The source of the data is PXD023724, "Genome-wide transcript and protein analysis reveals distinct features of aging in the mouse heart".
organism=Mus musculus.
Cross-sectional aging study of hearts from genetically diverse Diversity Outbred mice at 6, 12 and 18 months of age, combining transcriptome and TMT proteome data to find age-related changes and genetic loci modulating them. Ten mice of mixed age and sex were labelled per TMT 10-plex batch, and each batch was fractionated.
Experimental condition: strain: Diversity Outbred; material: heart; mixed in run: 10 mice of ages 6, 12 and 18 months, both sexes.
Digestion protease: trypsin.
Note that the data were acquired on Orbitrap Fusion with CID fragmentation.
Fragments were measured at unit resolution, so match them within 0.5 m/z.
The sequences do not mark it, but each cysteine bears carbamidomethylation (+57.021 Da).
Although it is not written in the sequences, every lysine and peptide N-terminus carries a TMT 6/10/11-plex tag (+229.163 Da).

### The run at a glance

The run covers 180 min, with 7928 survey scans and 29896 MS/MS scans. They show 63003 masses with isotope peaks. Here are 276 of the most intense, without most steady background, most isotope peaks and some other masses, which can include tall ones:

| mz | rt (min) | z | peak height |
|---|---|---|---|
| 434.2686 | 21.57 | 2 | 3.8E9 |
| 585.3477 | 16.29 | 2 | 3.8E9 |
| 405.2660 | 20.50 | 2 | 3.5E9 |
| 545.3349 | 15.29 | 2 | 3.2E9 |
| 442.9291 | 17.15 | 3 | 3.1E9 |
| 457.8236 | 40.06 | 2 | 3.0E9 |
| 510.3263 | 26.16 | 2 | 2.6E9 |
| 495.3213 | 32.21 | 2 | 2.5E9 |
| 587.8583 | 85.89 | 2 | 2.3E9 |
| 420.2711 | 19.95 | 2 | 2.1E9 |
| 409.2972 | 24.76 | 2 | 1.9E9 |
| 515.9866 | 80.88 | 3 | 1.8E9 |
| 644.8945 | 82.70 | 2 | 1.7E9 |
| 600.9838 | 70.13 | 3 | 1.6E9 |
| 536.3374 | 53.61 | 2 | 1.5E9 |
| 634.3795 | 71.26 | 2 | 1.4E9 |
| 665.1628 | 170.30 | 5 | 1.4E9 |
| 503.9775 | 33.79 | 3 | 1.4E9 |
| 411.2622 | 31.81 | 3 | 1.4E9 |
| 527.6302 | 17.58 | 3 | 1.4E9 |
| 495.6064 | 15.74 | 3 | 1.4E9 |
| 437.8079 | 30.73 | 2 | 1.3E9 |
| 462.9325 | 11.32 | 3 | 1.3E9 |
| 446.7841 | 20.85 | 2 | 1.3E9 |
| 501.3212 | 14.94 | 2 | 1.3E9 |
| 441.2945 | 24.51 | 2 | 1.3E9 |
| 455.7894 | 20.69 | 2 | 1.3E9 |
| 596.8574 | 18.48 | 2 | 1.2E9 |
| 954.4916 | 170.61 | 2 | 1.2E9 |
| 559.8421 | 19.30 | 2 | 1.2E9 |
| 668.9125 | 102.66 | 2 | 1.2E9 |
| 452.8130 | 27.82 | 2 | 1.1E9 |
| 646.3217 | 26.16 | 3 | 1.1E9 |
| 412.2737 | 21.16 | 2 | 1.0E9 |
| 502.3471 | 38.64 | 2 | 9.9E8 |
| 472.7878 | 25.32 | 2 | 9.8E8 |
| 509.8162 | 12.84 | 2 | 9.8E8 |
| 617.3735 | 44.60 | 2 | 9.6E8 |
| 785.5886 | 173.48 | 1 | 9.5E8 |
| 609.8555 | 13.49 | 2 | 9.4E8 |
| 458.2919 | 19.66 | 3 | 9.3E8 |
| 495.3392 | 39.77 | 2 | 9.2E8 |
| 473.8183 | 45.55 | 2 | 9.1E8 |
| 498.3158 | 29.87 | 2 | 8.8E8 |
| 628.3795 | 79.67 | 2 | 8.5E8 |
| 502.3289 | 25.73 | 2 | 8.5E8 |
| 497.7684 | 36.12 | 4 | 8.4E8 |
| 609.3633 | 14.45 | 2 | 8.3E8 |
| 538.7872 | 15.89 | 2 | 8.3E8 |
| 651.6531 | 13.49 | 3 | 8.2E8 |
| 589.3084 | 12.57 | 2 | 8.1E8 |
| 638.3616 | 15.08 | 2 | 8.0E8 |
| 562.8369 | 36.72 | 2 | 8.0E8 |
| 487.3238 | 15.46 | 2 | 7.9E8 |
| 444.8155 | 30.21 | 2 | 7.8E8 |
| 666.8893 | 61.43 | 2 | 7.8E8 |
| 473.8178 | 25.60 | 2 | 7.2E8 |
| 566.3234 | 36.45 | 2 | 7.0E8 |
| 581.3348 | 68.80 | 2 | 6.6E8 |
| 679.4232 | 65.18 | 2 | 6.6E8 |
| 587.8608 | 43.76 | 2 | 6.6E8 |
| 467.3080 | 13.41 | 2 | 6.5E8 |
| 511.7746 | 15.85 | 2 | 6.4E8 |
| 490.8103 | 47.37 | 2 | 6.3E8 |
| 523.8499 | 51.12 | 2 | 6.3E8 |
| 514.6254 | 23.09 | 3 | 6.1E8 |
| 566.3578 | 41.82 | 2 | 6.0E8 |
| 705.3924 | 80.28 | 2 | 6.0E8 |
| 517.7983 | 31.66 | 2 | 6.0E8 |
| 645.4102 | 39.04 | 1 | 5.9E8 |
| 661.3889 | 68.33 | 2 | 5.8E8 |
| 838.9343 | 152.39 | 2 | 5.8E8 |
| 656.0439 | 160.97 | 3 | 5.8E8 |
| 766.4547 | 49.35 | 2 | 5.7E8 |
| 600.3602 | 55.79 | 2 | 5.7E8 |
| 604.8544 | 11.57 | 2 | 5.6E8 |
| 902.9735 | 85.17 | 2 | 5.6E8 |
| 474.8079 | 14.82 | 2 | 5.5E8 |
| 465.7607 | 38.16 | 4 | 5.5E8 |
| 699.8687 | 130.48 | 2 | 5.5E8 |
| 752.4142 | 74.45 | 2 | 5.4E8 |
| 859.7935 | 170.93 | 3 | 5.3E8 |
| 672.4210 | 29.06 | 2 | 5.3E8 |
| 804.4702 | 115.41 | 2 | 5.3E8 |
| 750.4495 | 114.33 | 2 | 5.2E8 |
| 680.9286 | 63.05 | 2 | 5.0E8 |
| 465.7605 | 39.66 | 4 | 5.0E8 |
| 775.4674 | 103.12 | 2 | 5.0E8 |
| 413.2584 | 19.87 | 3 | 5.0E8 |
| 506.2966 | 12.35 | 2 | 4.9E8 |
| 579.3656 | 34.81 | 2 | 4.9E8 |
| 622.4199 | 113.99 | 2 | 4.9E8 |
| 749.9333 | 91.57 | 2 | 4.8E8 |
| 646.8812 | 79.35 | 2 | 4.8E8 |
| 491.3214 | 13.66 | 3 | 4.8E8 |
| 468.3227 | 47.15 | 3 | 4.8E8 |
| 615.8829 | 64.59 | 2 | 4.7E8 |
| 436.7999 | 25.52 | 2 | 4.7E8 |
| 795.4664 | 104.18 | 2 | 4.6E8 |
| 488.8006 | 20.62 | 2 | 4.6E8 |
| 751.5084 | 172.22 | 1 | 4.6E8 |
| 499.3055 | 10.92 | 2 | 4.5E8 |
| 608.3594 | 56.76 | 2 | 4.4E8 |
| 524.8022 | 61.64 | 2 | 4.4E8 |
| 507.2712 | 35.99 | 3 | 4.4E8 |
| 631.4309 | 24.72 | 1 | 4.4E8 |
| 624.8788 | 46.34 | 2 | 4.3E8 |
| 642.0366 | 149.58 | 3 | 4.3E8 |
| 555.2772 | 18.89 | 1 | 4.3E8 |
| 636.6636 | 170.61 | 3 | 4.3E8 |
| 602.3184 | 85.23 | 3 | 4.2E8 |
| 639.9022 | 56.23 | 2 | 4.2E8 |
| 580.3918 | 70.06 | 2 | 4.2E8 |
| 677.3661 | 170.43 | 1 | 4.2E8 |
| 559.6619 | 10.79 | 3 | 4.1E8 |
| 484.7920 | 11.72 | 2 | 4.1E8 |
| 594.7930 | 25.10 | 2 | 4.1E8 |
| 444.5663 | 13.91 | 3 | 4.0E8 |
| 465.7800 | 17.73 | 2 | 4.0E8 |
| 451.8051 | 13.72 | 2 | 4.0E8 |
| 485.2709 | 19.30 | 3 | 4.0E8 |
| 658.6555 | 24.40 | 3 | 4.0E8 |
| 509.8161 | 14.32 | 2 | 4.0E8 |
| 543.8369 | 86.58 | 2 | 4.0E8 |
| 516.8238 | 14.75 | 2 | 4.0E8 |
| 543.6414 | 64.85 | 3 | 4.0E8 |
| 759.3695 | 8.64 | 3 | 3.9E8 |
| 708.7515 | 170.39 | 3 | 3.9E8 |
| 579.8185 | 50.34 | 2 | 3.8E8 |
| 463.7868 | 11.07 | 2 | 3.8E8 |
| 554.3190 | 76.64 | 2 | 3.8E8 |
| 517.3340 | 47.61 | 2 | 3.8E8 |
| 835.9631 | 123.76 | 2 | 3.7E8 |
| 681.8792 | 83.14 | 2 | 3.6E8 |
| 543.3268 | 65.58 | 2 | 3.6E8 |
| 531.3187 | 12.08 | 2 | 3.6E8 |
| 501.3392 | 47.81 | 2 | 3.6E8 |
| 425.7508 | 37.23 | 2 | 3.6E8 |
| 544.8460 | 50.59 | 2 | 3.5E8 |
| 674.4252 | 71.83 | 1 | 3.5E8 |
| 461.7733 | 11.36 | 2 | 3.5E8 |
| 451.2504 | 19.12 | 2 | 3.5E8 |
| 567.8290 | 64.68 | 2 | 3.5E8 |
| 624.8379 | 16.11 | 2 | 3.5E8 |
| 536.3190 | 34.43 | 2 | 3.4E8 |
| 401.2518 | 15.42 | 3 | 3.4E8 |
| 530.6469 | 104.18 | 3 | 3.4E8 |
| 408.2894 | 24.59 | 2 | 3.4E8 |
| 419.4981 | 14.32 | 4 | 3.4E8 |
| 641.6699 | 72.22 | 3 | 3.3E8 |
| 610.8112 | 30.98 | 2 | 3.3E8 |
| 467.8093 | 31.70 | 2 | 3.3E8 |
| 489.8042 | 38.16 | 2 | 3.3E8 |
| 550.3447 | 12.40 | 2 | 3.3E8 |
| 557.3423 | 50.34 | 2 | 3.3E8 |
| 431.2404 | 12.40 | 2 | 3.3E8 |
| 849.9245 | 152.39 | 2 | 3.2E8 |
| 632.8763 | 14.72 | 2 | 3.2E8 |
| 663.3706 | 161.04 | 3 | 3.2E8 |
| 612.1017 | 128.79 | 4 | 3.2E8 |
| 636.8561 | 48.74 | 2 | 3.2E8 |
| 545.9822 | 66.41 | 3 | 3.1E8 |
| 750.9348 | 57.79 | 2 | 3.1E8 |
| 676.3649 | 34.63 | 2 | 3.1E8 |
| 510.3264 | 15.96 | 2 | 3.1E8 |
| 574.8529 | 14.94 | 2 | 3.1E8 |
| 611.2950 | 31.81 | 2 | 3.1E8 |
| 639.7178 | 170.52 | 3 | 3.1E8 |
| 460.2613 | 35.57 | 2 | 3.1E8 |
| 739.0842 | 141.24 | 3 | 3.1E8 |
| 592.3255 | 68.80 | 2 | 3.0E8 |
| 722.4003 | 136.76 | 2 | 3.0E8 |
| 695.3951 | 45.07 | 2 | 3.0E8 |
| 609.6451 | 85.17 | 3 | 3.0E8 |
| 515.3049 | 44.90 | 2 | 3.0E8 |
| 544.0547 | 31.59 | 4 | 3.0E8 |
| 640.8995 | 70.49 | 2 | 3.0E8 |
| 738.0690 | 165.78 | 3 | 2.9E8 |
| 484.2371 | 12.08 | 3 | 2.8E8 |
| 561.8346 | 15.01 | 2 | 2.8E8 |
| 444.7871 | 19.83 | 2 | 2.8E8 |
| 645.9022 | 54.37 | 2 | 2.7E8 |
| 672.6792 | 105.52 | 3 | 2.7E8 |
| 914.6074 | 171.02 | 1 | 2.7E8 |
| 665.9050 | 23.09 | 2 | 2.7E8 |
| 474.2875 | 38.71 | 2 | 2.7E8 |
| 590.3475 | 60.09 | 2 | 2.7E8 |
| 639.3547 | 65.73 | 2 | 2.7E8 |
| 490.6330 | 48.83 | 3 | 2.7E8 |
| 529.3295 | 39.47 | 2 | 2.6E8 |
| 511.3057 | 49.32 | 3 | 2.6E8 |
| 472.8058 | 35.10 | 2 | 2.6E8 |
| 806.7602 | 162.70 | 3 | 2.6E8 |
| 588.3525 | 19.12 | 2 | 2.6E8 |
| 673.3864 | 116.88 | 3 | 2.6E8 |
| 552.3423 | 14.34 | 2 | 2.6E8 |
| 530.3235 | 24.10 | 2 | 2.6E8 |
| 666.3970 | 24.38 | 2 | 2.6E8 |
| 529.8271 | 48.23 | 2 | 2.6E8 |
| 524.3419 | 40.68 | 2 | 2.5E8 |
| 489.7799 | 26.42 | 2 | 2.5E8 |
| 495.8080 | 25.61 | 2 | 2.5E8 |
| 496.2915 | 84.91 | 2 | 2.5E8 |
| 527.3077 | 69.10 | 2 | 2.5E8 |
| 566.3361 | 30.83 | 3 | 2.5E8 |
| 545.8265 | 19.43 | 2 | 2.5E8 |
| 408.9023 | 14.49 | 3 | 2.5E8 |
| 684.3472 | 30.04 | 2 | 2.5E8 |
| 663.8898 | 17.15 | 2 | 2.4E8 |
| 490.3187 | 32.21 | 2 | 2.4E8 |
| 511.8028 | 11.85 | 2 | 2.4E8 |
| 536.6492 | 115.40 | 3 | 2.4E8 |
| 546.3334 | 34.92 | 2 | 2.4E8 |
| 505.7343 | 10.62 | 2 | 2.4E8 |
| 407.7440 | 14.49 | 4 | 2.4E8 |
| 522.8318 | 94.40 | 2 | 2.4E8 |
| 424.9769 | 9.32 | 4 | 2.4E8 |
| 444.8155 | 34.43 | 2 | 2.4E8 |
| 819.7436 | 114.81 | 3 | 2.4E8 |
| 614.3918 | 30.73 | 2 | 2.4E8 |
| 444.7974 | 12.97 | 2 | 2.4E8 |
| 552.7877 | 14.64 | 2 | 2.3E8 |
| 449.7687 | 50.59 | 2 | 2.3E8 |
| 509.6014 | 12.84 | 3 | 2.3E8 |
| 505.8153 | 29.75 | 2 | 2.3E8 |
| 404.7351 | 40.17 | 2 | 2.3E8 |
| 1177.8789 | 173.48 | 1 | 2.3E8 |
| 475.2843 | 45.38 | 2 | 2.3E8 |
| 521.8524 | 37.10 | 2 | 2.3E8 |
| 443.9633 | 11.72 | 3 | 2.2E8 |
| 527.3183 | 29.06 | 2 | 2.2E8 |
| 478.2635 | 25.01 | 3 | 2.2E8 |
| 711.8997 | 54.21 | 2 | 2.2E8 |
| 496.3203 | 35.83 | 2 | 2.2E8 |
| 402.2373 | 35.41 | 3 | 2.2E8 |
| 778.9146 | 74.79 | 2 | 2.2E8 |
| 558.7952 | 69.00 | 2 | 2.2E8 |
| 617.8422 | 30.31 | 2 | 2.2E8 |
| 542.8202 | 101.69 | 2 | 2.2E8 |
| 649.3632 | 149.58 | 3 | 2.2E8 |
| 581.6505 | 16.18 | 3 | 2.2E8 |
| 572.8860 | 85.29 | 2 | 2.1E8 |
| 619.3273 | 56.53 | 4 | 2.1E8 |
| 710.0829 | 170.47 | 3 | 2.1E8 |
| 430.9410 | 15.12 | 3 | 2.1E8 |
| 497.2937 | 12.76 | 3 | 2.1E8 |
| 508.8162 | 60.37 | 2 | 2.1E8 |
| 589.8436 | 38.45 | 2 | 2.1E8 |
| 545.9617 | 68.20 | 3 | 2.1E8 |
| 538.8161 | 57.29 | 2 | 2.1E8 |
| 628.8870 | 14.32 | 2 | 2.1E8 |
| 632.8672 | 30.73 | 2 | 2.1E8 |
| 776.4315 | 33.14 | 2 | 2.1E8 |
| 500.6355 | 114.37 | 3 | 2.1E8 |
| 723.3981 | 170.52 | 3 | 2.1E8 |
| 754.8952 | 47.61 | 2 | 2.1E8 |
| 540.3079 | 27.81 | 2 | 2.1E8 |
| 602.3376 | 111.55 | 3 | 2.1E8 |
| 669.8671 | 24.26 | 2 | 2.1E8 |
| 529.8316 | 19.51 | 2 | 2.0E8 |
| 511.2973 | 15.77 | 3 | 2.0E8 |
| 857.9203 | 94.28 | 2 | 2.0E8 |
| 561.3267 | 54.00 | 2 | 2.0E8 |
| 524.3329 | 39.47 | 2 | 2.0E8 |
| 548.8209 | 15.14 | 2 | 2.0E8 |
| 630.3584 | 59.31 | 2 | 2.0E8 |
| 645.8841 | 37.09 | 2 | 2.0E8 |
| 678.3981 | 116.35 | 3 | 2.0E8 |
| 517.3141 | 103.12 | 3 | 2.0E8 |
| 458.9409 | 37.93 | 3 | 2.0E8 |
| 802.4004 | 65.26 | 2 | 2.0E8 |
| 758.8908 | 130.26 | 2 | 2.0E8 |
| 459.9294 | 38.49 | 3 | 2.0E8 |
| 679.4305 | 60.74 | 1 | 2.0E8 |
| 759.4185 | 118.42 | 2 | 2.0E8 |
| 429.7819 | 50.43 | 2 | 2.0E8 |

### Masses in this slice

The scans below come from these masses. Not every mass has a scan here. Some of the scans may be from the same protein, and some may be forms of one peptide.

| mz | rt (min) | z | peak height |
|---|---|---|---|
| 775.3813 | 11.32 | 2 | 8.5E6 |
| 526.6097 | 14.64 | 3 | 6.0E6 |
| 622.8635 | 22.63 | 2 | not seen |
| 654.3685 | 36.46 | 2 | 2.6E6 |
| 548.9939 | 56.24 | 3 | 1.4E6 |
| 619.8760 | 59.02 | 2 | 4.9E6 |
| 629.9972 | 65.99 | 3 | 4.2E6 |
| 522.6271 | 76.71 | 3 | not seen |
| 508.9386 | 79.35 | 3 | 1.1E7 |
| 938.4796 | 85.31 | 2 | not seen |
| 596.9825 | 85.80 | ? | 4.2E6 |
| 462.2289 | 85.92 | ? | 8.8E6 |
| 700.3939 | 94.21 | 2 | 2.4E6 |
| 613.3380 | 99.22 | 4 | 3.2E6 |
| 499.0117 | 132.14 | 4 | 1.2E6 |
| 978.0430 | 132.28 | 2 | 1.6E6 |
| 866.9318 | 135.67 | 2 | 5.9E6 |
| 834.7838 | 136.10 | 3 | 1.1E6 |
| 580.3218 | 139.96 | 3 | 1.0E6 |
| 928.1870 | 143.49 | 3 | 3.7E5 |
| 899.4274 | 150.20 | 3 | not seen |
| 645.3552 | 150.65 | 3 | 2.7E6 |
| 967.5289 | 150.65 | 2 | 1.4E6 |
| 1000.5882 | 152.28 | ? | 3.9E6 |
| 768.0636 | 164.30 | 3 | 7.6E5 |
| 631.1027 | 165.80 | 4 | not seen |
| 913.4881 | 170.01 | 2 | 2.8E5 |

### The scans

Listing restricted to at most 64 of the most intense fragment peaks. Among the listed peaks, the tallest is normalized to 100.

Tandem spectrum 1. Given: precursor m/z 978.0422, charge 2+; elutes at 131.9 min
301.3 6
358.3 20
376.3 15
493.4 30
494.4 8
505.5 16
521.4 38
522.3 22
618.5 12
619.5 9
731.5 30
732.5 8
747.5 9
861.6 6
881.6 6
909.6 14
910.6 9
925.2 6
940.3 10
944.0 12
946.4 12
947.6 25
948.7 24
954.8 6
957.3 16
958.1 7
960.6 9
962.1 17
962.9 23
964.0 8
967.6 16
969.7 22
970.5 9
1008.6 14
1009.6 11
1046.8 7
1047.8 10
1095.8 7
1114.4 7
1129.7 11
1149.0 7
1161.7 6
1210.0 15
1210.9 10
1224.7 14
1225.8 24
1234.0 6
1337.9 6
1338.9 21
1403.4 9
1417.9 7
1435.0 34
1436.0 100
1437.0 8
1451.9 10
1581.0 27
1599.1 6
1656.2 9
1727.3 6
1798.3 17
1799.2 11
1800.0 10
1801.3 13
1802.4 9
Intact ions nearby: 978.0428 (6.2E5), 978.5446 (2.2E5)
What each peak is: 376.3 (y1) | 505.5 (y2) | 731.5 (y4) | 947.6 (y6) | 1046.8 (y7) | 1210.0 (y8) | 1435.0 (y10) | 301.3 (b1) | 358.3 (b2) | 521.4 (b3) | 909.6 (b6) | 1008.6 (b7) | 1095.8 (b8) | 1224.7 (b9) | 1417.9 (y10-NH3) | 1581.0 (y11-NH3) | 493.4 (a3) | 881.6 (a6) | 618.5 (y3 or b4) | 732.5 (y4 isotope) | 910.6 (b6 isotope) | 1009.6 (b7 isotope) | 1210.9 (y8 isotope)
Potential peptides:
- AGYPQYVSEILEK (0.99)
Protein: Leucine-rich PPR motif-containing protein, mitochondrial (Lrpprc, Q6PB66)

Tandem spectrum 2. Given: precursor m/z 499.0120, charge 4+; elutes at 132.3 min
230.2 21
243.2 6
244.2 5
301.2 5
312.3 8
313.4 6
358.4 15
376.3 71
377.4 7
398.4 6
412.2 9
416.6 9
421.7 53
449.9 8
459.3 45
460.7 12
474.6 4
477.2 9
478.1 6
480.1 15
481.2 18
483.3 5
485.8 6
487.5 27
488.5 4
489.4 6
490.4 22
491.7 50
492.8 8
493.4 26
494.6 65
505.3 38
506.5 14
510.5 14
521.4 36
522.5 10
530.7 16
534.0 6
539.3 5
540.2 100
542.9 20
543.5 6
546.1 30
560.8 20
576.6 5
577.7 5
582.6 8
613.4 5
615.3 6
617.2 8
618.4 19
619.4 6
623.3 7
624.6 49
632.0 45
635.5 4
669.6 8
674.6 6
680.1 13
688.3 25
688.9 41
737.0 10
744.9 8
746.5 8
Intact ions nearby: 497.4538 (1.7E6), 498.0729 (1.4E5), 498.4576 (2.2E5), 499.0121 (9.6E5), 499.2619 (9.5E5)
Compared with scan 1, the neutral mass is about 37.95 Da heavier. Recurring here: that scan's b1, b3, y1 and y2.
What each peak is: 376.3 (y1) | 505.3 (y2) | 449.9 (y5++) | 542.9 (y7++) | 624.6 (y8++) | 737.0 (y10++) | 301.2 (b1) | 521.4 (b3) | 746.5 (b5) | 632.0 (b9++) | 358.4 (b2 or y1-H2O) | 493.4 (y6++ or a3) | 618.4 (b4 or y3) | 688.3 (y9++ or b10++) | 494.6 (precursor-H2O++++) | 377.4 (y1 isotope) | 506.5 (y2 isotope) | 522.5 (b3 isotope)
Potential peptides:
- AGYPQYVSEILEK, carrying a calcium ion in place of two protons (+37.947 Da) at an undetermined site (0.90)
Protein: Leucine-rich PPR motif-containing protein, mitochondrial (Lrpprc, Q6PB66)

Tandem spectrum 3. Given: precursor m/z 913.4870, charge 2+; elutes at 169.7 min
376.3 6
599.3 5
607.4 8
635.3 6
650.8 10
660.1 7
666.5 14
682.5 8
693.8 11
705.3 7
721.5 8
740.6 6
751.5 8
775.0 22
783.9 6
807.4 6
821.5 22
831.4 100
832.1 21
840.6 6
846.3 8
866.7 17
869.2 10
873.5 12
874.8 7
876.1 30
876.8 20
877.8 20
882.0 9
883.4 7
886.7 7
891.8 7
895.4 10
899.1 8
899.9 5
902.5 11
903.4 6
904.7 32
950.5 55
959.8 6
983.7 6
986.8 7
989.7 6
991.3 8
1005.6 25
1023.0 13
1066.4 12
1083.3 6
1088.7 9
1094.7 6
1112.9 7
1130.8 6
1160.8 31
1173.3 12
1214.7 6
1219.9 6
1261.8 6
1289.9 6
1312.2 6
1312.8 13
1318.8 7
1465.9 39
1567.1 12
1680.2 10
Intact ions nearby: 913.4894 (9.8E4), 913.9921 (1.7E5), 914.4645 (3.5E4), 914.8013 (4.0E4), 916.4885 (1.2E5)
What each peak is: 666.5 (y6) | 876.8 (y8) | 1005.6 (y9) | 1219.9 (y11) | 607.4 (b3) | 821.5 (b5) | 950.5 (b6) | 1160.8 (b8) | 1261.8 (b9) | 1318.8 (b10) | 1465.9 (b11) | 1567.1 (b12) | 1680.2 (b13) | 904.7 (precursor-H2O++)
Potential peptides:
- TYLDVEPITGFTLQ (0.99)
Protein: Platelet glycoprotein 4 (Cd36, Q08857)

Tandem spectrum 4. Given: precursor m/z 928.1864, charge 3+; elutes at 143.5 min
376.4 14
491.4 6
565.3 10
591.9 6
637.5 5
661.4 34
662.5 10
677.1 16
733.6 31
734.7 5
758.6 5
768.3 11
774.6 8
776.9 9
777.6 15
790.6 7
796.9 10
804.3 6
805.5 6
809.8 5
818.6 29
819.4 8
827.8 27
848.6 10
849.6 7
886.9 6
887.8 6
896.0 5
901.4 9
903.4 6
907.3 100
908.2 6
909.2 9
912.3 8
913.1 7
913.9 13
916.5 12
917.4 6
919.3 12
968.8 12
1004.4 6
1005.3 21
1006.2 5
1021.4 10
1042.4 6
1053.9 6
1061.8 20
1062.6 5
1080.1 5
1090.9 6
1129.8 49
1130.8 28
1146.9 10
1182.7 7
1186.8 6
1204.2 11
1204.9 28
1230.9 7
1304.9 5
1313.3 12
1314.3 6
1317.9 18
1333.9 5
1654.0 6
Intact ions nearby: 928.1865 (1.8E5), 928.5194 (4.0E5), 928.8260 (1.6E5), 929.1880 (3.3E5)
What each peak is: 376.4 (y1) | 491.4 (y2) | 661.4 (y4) | 774.6 (y5) | 903.4 (y6) | 1129.8 (y8) | 565.3 (y8++) | 1230.9 (y9) | 1317.9 (y10) | 1053.9 (b7) | 1182.7 (b8) | 591.9 (b8++) | 677.1 (b10++) | 733.6 (b11++) | 776.9 (b12++) | 1654.0 (b13) | 827.8 (b13++) | 1005.3 (b16++) | 1061.8 (b17++) | 1146.9 (b19++) | 913.9 (y15-H2O++) | 768.3 (b12-H2O++) | 818.6 (b13-H2O++) | 662.5 (y4 isotope) | 1130.8 (y8 isotope)
Potential peptides:
- ELRPTLNELGISTPEELGLDK (0.99)
Protein: Cytochrome c oxidase subunit 5A, mitochondrial (Cox5a, P12787)

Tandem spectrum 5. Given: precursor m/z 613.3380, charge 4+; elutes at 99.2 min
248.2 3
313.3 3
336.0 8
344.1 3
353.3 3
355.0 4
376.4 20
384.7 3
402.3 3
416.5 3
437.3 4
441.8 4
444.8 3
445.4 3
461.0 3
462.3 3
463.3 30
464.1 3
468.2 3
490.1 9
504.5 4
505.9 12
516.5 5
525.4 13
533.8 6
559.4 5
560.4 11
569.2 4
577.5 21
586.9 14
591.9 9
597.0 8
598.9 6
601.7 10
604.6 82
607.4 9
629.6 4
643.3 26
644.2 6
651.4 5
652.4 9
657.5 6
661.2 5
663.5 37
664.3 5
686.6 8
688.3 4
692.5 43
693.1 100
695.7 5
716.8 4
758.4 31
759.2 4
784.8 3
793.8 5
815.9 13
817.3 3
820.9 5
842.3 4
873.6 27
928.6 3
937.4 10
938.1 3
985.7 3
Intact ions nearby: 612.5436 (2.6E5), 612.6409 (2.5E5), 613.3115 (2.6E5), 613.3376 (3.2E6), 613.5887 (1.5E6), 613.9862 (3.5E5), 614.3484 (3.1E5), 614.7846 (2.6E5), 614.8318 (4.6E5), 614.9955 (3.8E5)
What each peak is: 376.4 (y1) | 463.3 (y2) | 577.5 (y3) | 533.8 (y7++) | 586.9 (b6++) | 643.3 (b7++) | 693.1 (b8++) | 758.4 (b9++) | 815.9 (b10++) | 873.6 (b11++) | 937.4 (b12++) | 445.4 (y2-H2O) | 560.4 (y3-NH3)
Potential peptides:
- KLEDDILVMDDQNSK (0.99)
Protein: Myosin-11 (Myh11, O08638)

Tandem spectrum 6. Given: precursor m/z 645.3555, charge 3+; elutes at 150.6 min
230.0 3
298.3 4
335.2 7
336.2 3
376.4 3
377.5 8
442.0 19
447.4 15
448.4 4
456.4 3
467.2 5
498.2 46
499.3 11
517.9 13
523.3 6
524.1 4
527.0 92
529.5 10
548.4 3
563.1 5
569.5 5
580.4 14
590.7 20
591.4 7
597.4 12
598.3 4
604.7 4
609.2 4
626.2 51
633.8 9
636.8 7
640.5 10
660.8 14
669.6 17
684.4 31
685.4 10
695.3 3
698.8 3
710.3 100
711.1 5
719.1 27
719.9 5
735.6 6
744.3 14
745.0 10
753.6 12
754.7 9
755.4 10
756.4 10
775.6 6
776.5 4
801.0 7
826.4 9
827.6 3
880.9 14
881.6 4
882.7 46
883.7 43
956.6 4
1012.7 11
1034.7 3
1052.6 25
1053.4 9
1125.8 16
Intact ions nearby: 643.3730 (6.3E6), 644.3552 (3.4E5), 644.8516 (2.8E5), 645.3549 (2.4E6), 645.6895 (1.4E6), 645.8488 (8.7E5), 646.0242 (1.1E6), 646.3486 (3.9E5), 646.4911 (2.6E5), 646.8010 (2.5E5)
What each peak is: 335.2 (y2) | 498.2 (y3) | 597.4 (y4) | 684.4 (y5) | 755.4 (y6) | 826.4 (y7) | 1052.6 (y9) | 527.0 (y9++) | 591.4 (y10++) | 456.4 (b2) | 569.5 (b3) | 640.5 (b4) | 753.6 (b5) | 377.5 (b5++) | 882.7 (b6) | 442.0 (b6++) | 590.7 (b9++) | 626.2 (b10++) | 669.6 (b11++) | 719.1 (b12++) | 880.9 (b14++) | 580.4 (y4-NH3) | 517.9 (y9-H2O++) | 735.6 (b5-H2O) | 710.3 (b12-H2O++) | 499.3 (y3 isotope) | 598.3 (y4 isotope) | 685.4 (y5 isotope) | 827.6 (y7 isotope)
Potential peptides:
- LLIALEPEAASVYCR (0.99)
Protein: Heat shock 70 kDa protein 12B (Hspa12b, Q9CZJ2)

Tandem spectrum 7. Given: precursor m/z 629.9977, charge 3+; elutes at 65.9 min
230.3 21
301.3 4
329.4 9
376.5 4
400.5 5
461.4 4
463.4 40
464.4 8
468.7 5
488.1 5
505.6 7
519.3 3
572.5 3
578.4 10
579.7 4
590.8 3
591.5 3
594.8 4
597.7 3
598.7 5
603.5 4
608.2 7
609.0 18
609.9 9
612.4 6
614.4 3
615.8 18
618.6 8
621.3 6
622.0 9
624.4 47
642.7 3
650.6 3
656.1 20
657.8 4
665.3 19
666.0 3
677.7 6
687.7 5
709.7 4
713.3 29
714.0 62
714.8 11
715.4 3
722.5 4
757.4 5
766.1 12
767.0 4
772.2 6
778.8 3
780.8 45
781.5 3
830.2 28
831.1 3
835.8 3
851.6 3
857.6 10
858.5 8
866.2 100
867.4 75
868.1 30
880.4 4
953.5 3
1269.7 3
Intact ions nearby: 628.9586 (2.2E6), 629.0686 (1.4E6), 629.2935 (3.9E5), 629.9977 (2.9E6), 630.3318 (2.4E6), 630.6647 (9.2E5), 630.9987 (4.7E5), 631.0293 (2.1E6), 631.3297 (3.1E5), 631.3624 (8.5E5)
What each peak is: 376.5 (y1) | 463.4 (y2) | 578.4 (y3) | 665.3 (y10++) | 780.8 (y12++) | 329.4 (b1) | 656.1 (b10++) | 713.3 (b11++) | 301.3 (a1) | 624.4 (precursor-H2O+++) | 464.4 (y2 isotope)
Potential peptides:
- VMVQINTSGEDSK + a sodium ion in place of a proton (+21.982 Da) (site open) (0.90)
Protein: Pyridoxal phosphate homeostasis protein (Plpbp, Q9Z2Y8)

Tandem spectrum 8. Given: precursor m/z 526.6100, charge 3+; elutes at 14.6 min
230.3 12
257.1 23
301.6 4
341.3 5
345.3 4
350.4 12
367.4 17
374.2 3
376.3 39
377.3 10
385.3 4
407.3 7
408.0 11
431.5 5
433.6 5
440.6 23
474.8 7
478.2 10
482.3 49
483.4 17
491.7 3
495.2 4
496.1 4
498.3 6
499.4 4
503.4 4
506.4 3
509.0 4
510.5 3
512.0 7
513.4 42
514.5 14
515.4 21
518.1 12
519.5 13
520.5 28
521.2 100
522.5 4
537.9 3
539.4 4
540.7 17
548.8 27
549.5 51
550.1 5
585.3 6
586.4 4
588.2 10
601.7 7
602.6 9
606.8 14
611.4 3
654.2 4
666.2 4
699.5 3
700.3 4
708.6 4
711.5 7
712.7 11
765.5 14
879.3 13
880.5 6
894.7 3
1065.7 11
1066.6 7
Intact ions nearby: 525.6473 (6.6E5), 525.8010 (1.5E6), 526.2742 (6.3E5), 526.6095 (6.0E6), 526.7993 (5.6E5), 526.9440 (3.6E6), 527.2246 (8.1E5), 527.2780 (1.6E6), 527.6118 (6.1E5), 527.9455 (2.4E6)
What each peak is: 376.3 (y1) | 513.4 (y2) | 699.5 (y3) | 350.4 (y3++) | 407.3 (y4++) | 520.5 (y6++) | 548.8 (y7++) | 606.8 (y8++) | 367.4 (b1) | 482.3 (b2) | 539.4 (b3) | 765.5 (b5) | 879.3 (b6) | 440.6 (b6++) | 1065.7 (b7) | 377.3 (y1 isotope) | 483.4 (b2 isotope) | 514.5 (y2 isotope) | 880.5 (b6 isotope) | 1066.6 (b7 isotope)
Potential peptides:
- HN(deam)GPENWHK (0.98)
Protein: Carbonic anhydrase 2 (Ca2, P00920)

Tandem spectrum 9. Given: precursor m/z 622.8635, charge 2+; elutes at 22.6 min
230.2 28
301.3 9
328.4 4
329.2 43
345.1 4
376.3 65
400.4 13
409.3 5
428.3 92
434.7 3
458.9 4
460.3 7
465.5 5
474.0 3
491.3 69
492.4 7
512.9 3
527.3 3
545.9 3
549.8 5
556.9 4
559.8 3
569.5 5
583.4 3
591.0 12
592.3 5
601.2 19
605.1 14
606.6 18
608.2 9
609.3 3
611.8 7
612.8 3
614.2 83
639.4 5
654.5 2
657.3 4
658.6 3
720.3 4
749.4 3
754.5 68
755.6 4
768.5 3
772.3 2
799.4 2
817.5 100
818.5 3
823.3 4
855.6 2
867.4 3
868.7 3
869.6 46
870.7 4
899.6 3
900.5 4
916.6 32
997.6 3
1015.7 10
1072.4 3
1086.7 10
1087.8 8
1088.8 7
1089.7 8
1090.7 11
What each peak is: 376.3 (y1) | 491.3 (y2) | 720.3 (y4) | 817.5 (y5) | 409.3 (y5++) | 916.6 (y6) | 458.9 (y6++) | 329.2 (b1) | 428.3 (b2) | 639.4 (b4) | 754.5 (b5) | 869.6 (b6) | 799.4 (y5-H2O) | 899.6 (y6-NH3) | 301.3 (a1) | 400.4 (a2 or y5-H2O++) | 614.2 (precursor-H2O++) | 492.4 (y2 isotope) | 755.6 (b5 isotope) | 818.5 (y5 isotope) | 870.7 (b6 isotope)
Potential peptides:
- VVPNN(deam)DK (0.98)
Protein: Filamin-C (Flnc, Q8VHX6)

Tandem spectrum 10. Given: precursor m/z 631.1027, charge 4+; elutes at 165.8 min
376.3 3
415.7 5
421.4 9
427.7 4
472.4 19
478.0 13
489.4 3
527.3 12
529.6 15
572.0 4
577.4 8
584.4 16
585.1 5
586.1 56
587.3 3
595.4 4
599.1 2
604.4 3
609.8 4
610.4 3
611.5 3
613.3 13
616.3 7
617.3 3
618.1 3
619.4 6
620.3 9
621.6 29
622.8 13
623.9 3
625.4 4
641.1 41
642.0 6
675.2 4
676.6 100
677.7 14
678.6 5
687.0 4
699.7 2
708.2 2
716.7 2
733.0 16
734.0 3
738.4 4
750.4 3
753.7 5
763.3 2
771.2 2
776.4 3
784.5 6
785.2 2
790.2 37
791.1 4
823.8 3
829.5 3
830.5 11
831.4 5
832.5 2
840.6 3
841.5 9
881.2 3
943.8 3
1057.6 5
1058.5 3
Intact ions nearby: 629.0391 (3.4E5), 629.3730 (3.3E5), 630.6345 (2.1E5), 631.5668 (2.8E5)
What each peak is: 376.3 (y1) | 841.5 (y5) | 421.4 (y5++) | 478.0 (y6++) | 584.4 (y8++) | 641.1 (y9++) | 676.6 (y10++) | 733.0 (y11++) | 790.2 (y12++) | 830.5 (b5) | 472.4 (b6++) | 1057.6 (b7) | 529.6 (b7++) | 586.1 (b8++) | 621.6 (b9++) | 527.3 (y7++ or y12+++) | 831.4 (b5 isotope) | 1058.5 (b7 isotope)
Potential peptides:
- DLEENLNIAINVIEAHQK (0.99)
Protein: Ataxin-10 (Atxn10, P28658)

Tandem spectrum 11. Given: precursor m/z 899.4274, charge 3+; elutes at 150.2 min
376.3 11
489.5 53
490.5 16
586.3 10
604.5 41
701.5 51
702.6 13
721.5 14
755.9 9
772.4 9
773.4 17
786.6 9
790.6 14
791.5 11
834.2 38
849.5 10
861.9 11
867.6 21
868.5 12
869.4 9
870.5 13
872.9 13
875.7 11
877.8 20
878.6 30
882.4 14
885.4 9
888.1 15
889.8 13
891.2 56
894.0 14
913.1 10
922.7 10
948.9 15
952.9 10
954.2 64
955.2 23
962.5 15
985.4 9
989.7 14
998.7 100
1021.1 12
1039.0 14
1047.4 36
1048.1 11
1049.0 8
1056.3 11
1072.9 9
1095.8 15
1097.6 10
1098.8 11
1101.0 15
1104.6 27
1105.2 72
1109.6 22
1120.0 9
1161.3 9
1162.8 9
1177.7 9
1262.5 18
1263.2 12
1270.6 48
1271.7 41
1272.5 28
What each peak is: 376.3 (y1) | 489.5 (y2) | 604.5 (y3) | 790.6 (y5) | 962.5 (y7) | 998.7 (y15++) | 1056.3 (y16++) | 1120.0 (y17++) | 701.5 (b4) | 772.4 (b5) | 954.2 (b14++) | 1047.4 (b16++) | 1104.6 (b17++) | 1161.3 (b18++) | 989.7 (b15++ or y15-H2O++) | 490.5 (y2 isotope) | 702.6 (b4 isotope)
Potential peptides:
- DLQDAENFFQFQGDADDLK with a sodium ion in place of a proton (+21.982 Da) (unlocalised) (0.90)
Protein: Spectrin beta chain, erythrocytic (Sptb, P15508)

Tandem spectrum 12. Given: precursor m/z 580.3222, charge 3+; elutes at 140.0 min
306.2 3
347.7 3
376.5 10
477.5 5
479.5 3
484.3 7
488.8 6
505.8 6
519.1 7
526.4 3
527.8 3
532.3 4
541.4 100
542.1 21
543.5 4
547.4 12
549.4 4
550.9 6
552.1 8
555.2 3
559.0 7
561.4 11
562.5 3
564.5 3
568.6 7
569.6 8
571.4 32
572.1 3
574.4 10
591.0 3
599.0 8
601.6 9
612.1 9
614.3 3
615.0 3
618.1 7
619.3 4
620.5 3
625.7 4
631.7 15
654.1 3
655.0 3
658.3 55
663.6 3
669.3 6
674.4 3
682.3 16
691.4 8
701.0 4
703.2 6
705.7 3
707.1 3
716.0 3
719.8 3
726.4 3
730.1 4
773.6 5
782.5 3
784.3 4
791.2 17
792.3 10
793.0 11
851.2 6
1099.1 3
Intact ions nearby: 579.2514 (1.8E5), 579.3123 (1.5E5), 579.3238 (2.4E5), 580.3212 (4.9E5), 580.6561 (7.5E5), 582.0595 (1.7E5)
What each peak is: 541.4 (y7++) | 599.0 (y8++) | 658.3 (b4) | 561.4 (b8++) | 682.3 (b10++) | 574.4 (precursor-H2O+++)
Potential peptides:
- ALEDLAQELEK + a sodium ion in place of a proton (+21.982 Da) (site open) (0.90)
Protein: Spectrin beta chain, erythrocytic (Sptb, P15508)

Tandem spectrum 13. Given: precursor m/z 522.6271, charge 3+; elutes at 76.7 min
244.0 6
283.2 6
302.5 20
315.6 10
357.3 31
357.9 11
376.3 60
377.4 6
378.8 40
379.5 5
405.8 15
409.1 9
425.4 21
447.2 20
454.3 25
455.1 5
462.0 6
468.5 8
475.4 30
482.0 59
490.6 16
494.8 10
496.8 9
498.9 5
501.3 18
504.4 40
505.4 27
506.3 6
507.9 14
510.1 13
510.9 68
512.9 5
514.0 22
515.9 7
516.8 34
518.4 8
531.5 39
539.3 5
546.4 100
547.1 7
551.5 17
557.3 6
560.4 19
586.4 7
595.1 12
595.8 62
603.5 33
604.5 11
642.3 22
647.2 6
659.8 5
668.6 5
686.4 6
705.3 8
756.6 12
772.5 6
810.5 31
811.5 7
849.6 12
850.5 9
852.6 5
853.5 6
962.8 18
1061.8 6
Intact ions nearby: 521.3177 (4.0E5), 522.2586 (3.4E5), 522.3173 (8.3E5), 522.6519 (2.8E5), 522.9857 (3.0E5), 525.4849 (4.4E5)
What each peak is: 376.3 (y1) | 475.4 (y2) | 756.6 (y5) | 378.8 (y5++) | 647.2 (b4) | 810.5 (b5) | 405.8 (b5++) | 454.3 (b6++) | 510.9 (b7++) | 595.8 (b9++) | 546.4 (y3 or b8++) | 516.8 (precursor-H2O+++) | 377.4 (y1 isotope) | 811.5 (b5 isotope)
Potential peptides:
- DGMNYPIAVK (0.99)
Protein: L-2-hydroxyglutarate dehydrogenase, mitochondrial (L2hgdh, Q91YP0)

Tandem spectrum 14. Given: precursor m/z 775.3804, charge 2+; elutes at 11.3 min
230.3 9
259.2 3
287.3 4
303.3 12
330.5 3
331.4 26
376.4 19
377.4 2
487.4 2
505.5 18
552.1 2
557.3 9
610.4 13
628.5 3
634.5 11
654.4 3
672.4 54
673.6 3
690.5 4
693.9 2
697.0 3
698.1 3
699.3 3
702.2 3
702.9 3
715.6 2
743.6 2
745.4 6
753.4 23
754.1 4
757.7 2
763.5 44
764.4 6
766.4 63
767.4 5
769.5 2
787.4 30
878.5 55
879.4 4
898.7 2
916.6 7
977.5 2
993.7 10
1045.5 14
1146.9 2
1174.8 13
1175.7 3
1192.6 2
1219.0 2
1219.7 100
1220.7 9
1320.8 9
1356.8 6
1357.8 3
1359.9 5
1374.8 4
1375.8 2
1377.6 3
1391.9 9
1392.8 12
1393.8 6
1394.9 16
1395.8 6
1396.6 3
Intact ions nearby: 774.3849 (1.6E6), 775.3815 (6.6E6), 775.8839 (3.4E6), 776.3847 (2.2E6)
What each peak is: 376.4 (y1) | 505.5 (y2) | 634.5 (y3) | 763.5 (y4) | 878.5 (y5) | 993.7 (y6) | 1219.7 (y8) | 610.4 (y8++) | 331.4 (b1) | 557.3 (b3) | 672.4 (b4) | 787.4 (b5) | 916.6 (b6) | 1045.5 (b7) | 1174.8 (b8) | 487.4 (y2-H2O) | 654.4 (b4-H2O) | 769.5 (b5-H2O) | 303.3 (a1) | 766.4 (precursor-H2O++) | 377.4 (y1 isotope) | 673.6 (b4 isotope) | 764.4 (y4 isotope) | 879.4 (y5 isotope) | 1175.7 (b8 isotope) | 1220.7 (y8 isotope)
Potential peptides:
- TPEDDEEEK (0.99)
Protein: Mitochondrial inner membrane m-AAA protease component paraplegin (Spg7, Q3ULF4)

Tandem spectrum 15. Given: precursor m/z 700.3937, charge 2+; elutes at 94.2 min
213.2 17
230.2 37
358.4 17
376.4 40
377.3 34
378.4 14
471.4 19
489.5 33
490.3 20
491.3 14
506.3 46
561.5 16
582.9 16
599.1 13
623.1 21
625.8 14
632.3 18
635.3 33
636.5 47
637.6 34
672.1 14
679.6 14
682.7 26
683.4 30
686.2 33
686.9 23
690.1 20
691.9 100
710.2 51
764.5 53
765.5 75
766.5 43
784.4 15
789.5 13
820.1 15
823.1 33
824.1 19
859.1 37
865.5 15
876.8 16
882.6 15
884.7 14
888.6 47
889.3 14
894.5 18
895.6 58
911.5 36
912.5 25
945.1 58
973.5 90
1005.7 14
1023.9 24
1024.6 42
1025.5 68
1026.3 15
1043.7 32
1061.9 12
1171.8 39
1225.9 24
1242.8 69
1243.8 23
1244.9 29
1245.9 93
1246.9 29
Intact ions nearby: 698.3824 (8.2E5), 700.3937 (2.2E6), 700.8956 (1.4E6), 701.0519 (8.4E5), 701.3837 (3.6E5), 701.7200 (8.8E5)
What each peak is: 376.4 (y1) | 489.5 (y2) | 636.5 (y3) | 765.5 (y4) | 894.5 (y5) | 506.3 (b2) | 635.3 (b3) | 764.5 (b4) | 911.5 (b5) | 1024.6 (b6) | 358.4 (y1-H2O) | 471.4 (y2-H2O) | 1005.7 (y6-H2O) | 766.5 (y4 isotope) | 912.5 (b5 isotope)
Potential peptides:
- FEEEFIK (0.99)
Protein: Sorting nexin-9 (Snx9, Q91VH2)

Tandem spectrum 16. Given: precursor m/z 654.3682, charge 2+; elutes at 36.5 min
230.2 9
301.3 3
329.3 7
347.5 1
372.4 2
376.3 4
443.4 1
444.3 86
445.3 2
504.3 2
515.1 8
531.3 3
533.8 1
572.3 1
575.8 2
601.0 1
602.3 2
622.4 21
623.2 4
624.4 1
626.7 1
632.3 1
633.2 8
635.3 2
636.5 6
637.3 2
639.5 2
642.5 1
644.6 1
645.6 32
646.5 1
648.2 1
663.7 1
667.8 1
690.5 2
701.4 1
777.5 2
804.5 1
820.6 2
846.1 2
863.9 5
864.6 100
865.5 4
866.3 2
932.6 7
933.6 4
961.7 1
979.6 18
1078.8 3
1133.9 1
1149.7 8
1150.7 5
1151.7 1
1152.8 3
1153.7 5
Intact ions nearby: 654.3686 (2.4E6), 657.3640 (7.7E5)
What each peak is: 376.3 (y1) | 690.5 (y3) | 864.6 (y5) | 979.6 (y6) | 329.3 (b1) | 444.3 (b2) | 531.3 (b3) | 932.6 (b6) | 301.3 (a1) | 645.6 (precursor-H2O++) | 445.3 (b2 isotope) | 865.5 (y5 isotope) | 933.6 (b6 isotope)
Potential peptides:
- VN(deam)SSWQK (0.99)
Protein: Pyridoxal phosphate homeostasis protein (Plpbp, Q9Z2Y8)

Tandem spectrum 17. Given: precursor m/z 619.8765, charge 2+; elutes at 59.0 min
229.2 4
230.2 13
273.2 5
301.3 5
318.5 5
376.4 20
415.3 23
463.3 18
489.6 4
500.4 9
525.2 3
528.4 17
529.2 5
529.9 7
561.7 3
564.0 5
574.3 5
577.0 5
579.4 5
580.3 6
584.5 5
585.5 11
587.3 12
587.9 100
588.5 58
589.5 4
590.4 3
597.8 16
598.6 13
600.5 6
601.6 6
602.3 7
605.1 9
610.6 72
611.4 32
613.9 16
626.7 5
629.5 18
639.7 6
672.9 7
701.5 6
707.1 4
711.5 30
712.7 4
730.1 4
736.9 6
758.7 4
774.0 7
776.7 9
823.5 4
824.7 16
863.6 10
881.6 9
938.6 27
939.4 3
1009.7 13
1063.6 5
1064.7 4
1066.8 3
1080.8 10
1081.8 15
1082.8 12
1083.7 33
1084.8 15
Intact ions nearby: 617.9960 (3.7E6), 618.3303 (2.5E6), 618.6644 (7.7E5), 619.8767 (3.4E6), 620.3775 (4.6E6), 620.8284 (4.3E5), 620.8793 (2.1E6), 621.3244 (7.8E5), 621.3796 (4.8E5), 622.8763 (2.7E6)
What each peak is: 376.4 (y1) | 463.3 (y2) | 711.5 (y4) | 824.7 (y5) | 938.6 (y6) | 301.3 (b1) | 415.3 (b2) | 528.4 (b3) | 629.5 (b4) | 776.7 (b5) | 863.6 (b6) | 758.7 (b5-H2O) | 273.2 (a1) | 500.4 (a3) | 529.2 (b3 isotope) | 712.7 (y4 isotope) | 939.4 (y6 isotope)
Potential peptides:
- ANLTFSK (0.99)
Protein: UAP56-interacting factor (Fyttd1, Q91Z49)

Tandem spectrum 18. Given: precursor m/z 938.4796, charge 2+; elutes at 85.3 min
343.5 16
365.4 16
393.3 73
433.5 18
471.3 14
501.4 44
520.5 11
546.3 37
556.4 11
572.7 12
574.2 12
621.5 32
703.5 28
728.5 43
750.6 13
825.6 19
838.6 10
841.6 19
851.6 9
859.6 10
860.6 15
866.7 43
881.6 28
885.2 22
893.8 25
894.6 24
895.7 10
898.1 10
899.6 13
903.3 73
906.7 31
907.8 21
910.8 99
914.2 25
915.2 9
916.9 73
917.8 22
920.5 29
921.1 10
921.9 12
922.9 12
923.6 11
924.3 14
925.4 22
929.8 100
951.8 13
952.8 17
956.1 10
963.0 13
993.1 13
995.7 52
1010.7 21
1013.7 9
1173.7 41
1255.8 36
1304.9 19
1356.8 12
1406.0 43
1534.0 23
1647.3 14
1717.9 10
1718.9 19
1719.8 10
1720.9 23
What each peak is: 433.5 (y2) | 520.5 (y3) | 621.5 (y4) | 750.6 (y5) | 881.6 (y6) | 1010.7 (y7) | 1173.7 (y8) | 1304.9 (y9) | 1406.0 (y10) | 1534.0 (y11) | 343.5 (b1) | 471.3 (b2) | 572.7 (b3) | 703.5 (b4) | 866.7 (b5) | 995.7 (b6) | 1255.8 (b8) | 1356.8 (b9) | 838.6 (a5) | 929.8 (precursor-H2O++)
Potential peptides:
- LQTMYEMETSGK (0.99)
Protein: Mitochondrial ornithine transporter 1 (Slc25a15, Q9WVD5)

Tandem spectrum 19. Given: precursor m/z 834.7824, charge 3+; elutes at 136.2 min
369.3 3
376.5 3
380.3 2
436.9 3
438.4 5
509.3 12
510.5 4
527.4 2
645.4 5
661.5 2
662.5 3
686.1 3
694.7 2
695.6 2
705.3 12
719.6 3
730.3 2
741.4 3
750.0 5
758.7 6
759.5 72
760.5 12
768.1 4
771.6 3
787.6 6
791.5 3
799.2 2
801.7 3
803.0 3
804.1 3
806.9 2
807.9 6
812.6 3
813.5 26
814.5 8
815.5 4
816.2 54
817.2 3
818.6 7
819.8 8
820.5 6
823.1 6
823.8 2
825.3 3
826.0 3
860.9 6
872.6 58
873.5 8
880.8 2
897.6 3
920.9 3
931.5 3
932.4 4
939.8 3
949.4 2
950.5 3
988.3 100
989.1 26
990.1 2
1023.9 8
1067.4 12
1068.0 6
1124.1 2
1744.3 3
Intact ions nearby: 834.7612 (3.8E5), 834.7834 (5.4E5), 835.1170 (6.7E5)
What each peak is: 376.5 (y1) | 662.5 (y4) | 759.5 (y5) | 380.3 (y5++) | 872.6 (y6) | 436.9 (y6++) | 813.5 (b6) | 816.2 (b13++) | 741.4 (y5-H2O) | 527.4 (b3-NH3) | 760.5 (y5 isotope) | 814.5 (b6 isotope) | 873.5 (y6 isotope)
Potential peptides:
- GEQGLVPTDYVEILPNDGK (0.90)
Protein: Sorting nexin-9 (Snx9, Q91VH2)

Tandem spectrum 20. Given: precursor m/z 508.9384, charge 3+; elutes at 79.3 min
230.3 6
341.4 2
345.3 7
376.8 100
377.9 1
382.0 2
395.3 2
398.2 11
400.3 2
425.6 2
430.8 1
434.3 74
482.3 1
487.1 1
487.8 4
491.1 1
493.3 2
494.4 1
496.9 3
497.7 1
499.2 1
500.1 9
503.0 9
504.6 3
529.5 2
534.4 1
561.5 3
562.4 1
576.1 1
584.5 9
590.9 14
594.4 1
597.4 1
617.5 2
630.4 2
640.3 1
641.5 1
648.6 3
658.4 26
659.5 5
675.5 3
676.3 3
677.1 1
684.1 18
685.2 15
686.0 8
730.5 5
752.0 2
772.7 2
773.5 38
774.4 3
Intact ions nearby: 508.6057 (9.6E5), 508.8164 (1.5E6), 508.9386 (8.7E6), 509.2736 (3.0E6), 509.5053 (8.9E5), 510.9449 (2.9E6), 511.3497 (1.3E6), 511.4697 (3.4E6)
What each peak is: none
Potential peptides: none found

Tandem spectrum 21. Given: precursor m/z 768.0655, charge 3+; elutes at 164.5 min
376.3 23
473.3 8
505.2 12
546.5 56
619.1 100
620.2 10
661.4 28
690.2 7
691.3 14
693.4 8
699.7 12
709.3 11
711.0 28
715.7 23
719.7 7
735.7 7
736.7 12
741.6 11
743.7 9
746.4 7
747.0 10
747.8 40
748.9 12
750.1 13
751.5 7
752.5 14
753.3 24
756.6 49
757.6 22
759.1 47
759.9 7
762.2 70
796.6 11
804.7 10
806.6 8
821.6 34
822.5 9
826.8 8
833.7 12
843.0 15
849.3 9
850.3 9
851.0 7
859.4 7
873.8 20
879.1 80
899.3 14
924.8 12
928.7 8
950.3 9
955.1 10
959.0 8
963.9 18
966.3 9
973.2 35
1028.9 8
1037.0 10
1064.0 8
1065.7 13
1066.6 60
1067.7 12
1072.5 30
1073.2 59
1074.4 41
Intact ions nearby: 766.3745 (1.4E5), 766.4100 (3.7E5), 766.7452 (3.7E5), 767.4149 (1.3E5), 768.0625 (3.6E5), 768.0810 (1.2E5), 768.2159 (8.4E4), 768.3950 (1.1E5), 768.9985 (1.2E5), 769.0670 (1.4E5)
What each peak is: 376.3 (y1) | 546.5 (y3) | 661.4 (y4) | 619.1 (y9++) | 750.1 (y11++) | 806.6 (y12++) | 973.2 (y14++) | 1066.6 (b6) | 821.6 (b11++) | 879.1 (b12++) | 928.7 (b13++) | 955.1 (b14-H2O++) | 505.2 (y7++ or b2) | 762.2 (precursor-H2O+++) | 1067.7 (b6 isotope)
Potential peptides:
- QFWIFDVQNPDDVAK and a sodium ion in place of a proton (+21.982 Da), position not fixed by the fragments (0.90)
Protein: Platelet glycoprotein 4 (Cd36, Q08857)

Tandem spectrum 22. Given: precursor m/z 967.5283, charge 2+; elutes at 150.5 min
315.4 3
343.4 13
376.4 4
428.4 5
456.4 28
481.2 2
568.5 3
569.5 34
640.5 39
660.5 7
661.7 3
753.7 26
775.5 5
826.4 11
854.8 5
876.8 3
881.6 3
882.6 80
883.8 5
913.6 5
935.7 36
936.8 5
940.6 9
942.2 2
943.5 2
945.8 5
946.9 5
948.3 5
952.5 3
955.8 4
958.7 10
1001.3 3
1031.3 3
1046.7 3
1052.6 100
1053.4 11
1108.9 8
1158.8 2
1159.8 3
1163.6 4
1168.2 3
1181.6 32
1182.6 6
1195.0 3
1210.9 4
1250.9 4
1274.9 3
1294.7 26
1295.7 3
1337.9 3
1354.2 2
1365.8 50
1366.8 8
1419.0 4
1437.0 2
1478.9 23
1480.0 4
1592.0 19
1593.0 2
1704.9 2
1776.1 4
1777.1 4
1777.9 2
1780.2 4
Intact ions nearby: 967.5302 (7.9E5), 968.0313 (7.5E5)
Same neutral mass as scan 6, at another charge and at about the same time. Recurring here: scan 6's b2, b3, b4, b5, b6, y7 and y9.
What each peak is: 826.4 (y7) | 1052.6 (y9) | 1181.6 (y10) | 1294.7 (y11) | 1365.8 (y12) | 1478.9 (y13) | 1592.0 (y14) | 343.4 (b1) | 456.4 (b2) | 569.5 (b3) | 640.5 (b4) | 753.7 (b5) | 882.6 (b6) | 1108.9 (b8) | 1250.9 (b10) | 1337.9 (b11) | 1437.0 (b12) | 481.2 (y3-NH3) | 1163.6 (y10-H2O) | 1419.0 (b12-H2O) | 315.4 (a1) | 428.4 (a2) | 854.8 (a6) | 958.7 (precursor-H2O++) | 883.8 (b6 isotope) | 1053.4 (y9 isotope) | 1182.6 (y10 isotope) | 1295.7 (y11 isotope) | 1366.8 (y12 isotope) | 1480.0 (y13 isotope) | 1593.0 (y14 isotope)
Potential peptides:
- LLIALEPEAASVYCR (0.99)
Protein: Heat shock 70 kDa protein 12B (Hspa12b, Q9CZJ2)

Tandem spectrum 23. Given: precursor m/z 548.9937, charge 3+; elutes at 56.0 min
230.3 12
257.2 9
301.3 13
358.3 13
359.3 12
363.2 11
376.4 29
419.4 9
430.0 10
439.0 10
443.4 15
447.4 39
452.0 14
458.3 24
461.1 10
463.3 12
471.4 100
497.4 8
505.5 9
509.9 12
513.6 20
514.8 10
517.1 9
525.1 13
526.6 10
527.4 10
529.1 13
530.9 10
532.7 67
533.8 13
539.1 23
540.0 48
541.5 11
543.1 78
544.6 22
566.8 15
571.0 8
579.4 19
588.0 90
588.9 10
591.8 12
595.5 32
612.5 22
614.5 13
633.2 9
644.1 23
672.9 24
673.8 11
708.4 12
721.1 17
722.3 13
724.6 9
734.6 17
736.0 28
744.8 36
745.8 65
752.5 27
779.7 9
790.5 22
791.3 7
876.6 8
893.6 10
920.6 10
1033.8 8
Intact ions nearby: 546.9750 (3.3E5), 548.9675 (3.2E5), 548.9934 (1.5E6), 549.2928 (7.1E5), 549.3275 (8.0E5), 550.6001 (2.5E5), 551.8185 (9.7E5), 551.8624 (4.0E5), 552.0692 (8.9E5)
What each peak is: 612.5 (y5) | 893.6 (y8) | 447.4 (y8++) | 588.0 (y11++) | 672.9 (y13++) | 301.3 (b1) | 358.3 (b2) | 471.4 (b3) | 752.5 (b6) | 920.6 (b8) | 461.1 (b8++) | 1033.8 (b9) | 644.1 (b11++) | 736.0 (b13++) | 497.4 (y4-H2O) | 708.4 (y6-NH3) | 876.6 (y8-NH3) | 734.6 (b6-H2O) | 543.1 (precursor-H2O+++)
Potential peptides:
- AGLPPSPALPRPSR (0.99)
Protein: Synaptopodin (Synpo, Q8CC35)

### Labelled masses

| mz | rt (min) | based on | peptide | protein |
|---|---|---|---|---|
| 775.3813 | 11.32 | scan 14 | TPEDDEEEK | Spg7 |
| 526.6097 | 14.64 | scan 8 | HN(deam)GPENWHK | Ca2 |
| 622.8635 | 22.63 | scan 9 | VVPNN(deam)DK | Flnc |
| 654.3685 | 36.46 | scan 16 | VN(deam)SSWQK | Plpbp |
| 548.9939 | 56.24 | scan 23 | AGLPPSPALPRPSR | Synpo |
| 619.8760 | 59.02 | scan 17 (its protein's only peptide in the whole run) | ANLTFSK | Fyttd1 (rests on one peptide) |
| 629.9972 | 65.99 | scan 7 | VMVQINTSGEDSK + a sodium ion in place of a proton (+21.982 Da) (site open) | Plpbp |
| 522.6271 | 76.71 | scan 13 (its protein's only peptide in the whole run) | DGMNYPIAVK | L2hgdh (rests on one peptide) |
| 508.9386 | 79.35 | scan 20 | unknown | - |
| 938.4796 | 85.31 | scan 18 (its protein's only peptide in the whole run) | LQTMYEMETSGK | Slc25a15 (rests on one peptide) |
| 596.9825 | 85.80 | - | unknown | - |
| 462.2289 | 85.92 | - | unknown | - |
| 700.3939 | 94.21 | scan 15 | FEEEFIK | Snx9 |
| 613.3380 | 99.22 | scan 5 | KLEDDILVMDDQNSK | Myh11 |
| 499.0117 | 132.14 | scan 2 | AGYPQYVSEILEK plus a calcium ion in place of two protons (+37.947 Da), site not determined | Lrpprc |
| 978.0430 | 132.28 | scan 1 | AGYPQYVSEILEK | Lrpprc |
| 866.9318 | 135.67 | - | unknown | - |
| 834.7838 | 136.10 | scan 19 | GEQGLVPTDYVEILPNDGK | Snx9 |
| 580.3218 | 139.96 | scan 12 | ALEDLAQELEK + a sodium ion in place of a proton (+21.982 Da) (site open) | Sptb |
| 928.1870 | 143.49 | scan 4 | ELRPTLNELGISTPEELGLDK | Cox5a |
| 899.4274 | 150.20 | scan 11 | DLQDAENFFQFQGDADDLK, carrying a sodium ion in place of a proton (+21.982 Da) at an undetermined site | Sptb |
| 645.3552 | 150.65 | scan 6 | LLIALEPEAASVYCR | Hspa12b |
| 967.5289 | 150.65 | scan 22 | LLIALEPEAASVYCR | Hspa12b |
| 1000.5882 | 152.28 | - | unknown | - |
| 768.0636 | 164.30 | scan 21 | QFWIFDVQNPDDVAK and a sodium ion in place of a proton (+21.982 Da), position not fixed by the fragments | Cd36 |
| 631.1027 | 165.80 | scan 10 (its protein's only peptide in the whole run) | DLEENLNIAINVIEAHQK | Atxn10 (rests on one peptide) |
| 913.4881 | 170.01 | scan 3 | TYLDVEPITGFTLQ | Cd36 |

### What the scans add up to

- Scans 3 and 21: 2 peptides of Platelet glycoprotein 4 (Cd36, Q08857). These scans cover residues 64-78 and 369-382 of its 472 residues.
- Scans 7 and 16: 2 peptides of Pyridoxal phosphate homeostasis protein (Plpbp, Q9Z2Y8). These scans cover residues 126-132 and 141-153 of its 274 residues.
- Scans 11 and 12: 2 peptides of Spectrin beta chain, erythrocytic (Sptb, P15508). These scans cover residues 472-482 and 730-748 of its 2128 residues.
- Scans 15 and 19: 2 peptides of Sorting nexin-9 (Snx9, Q91VH2). These scans cover residues 47-65 and 319-325 of its 595 residues.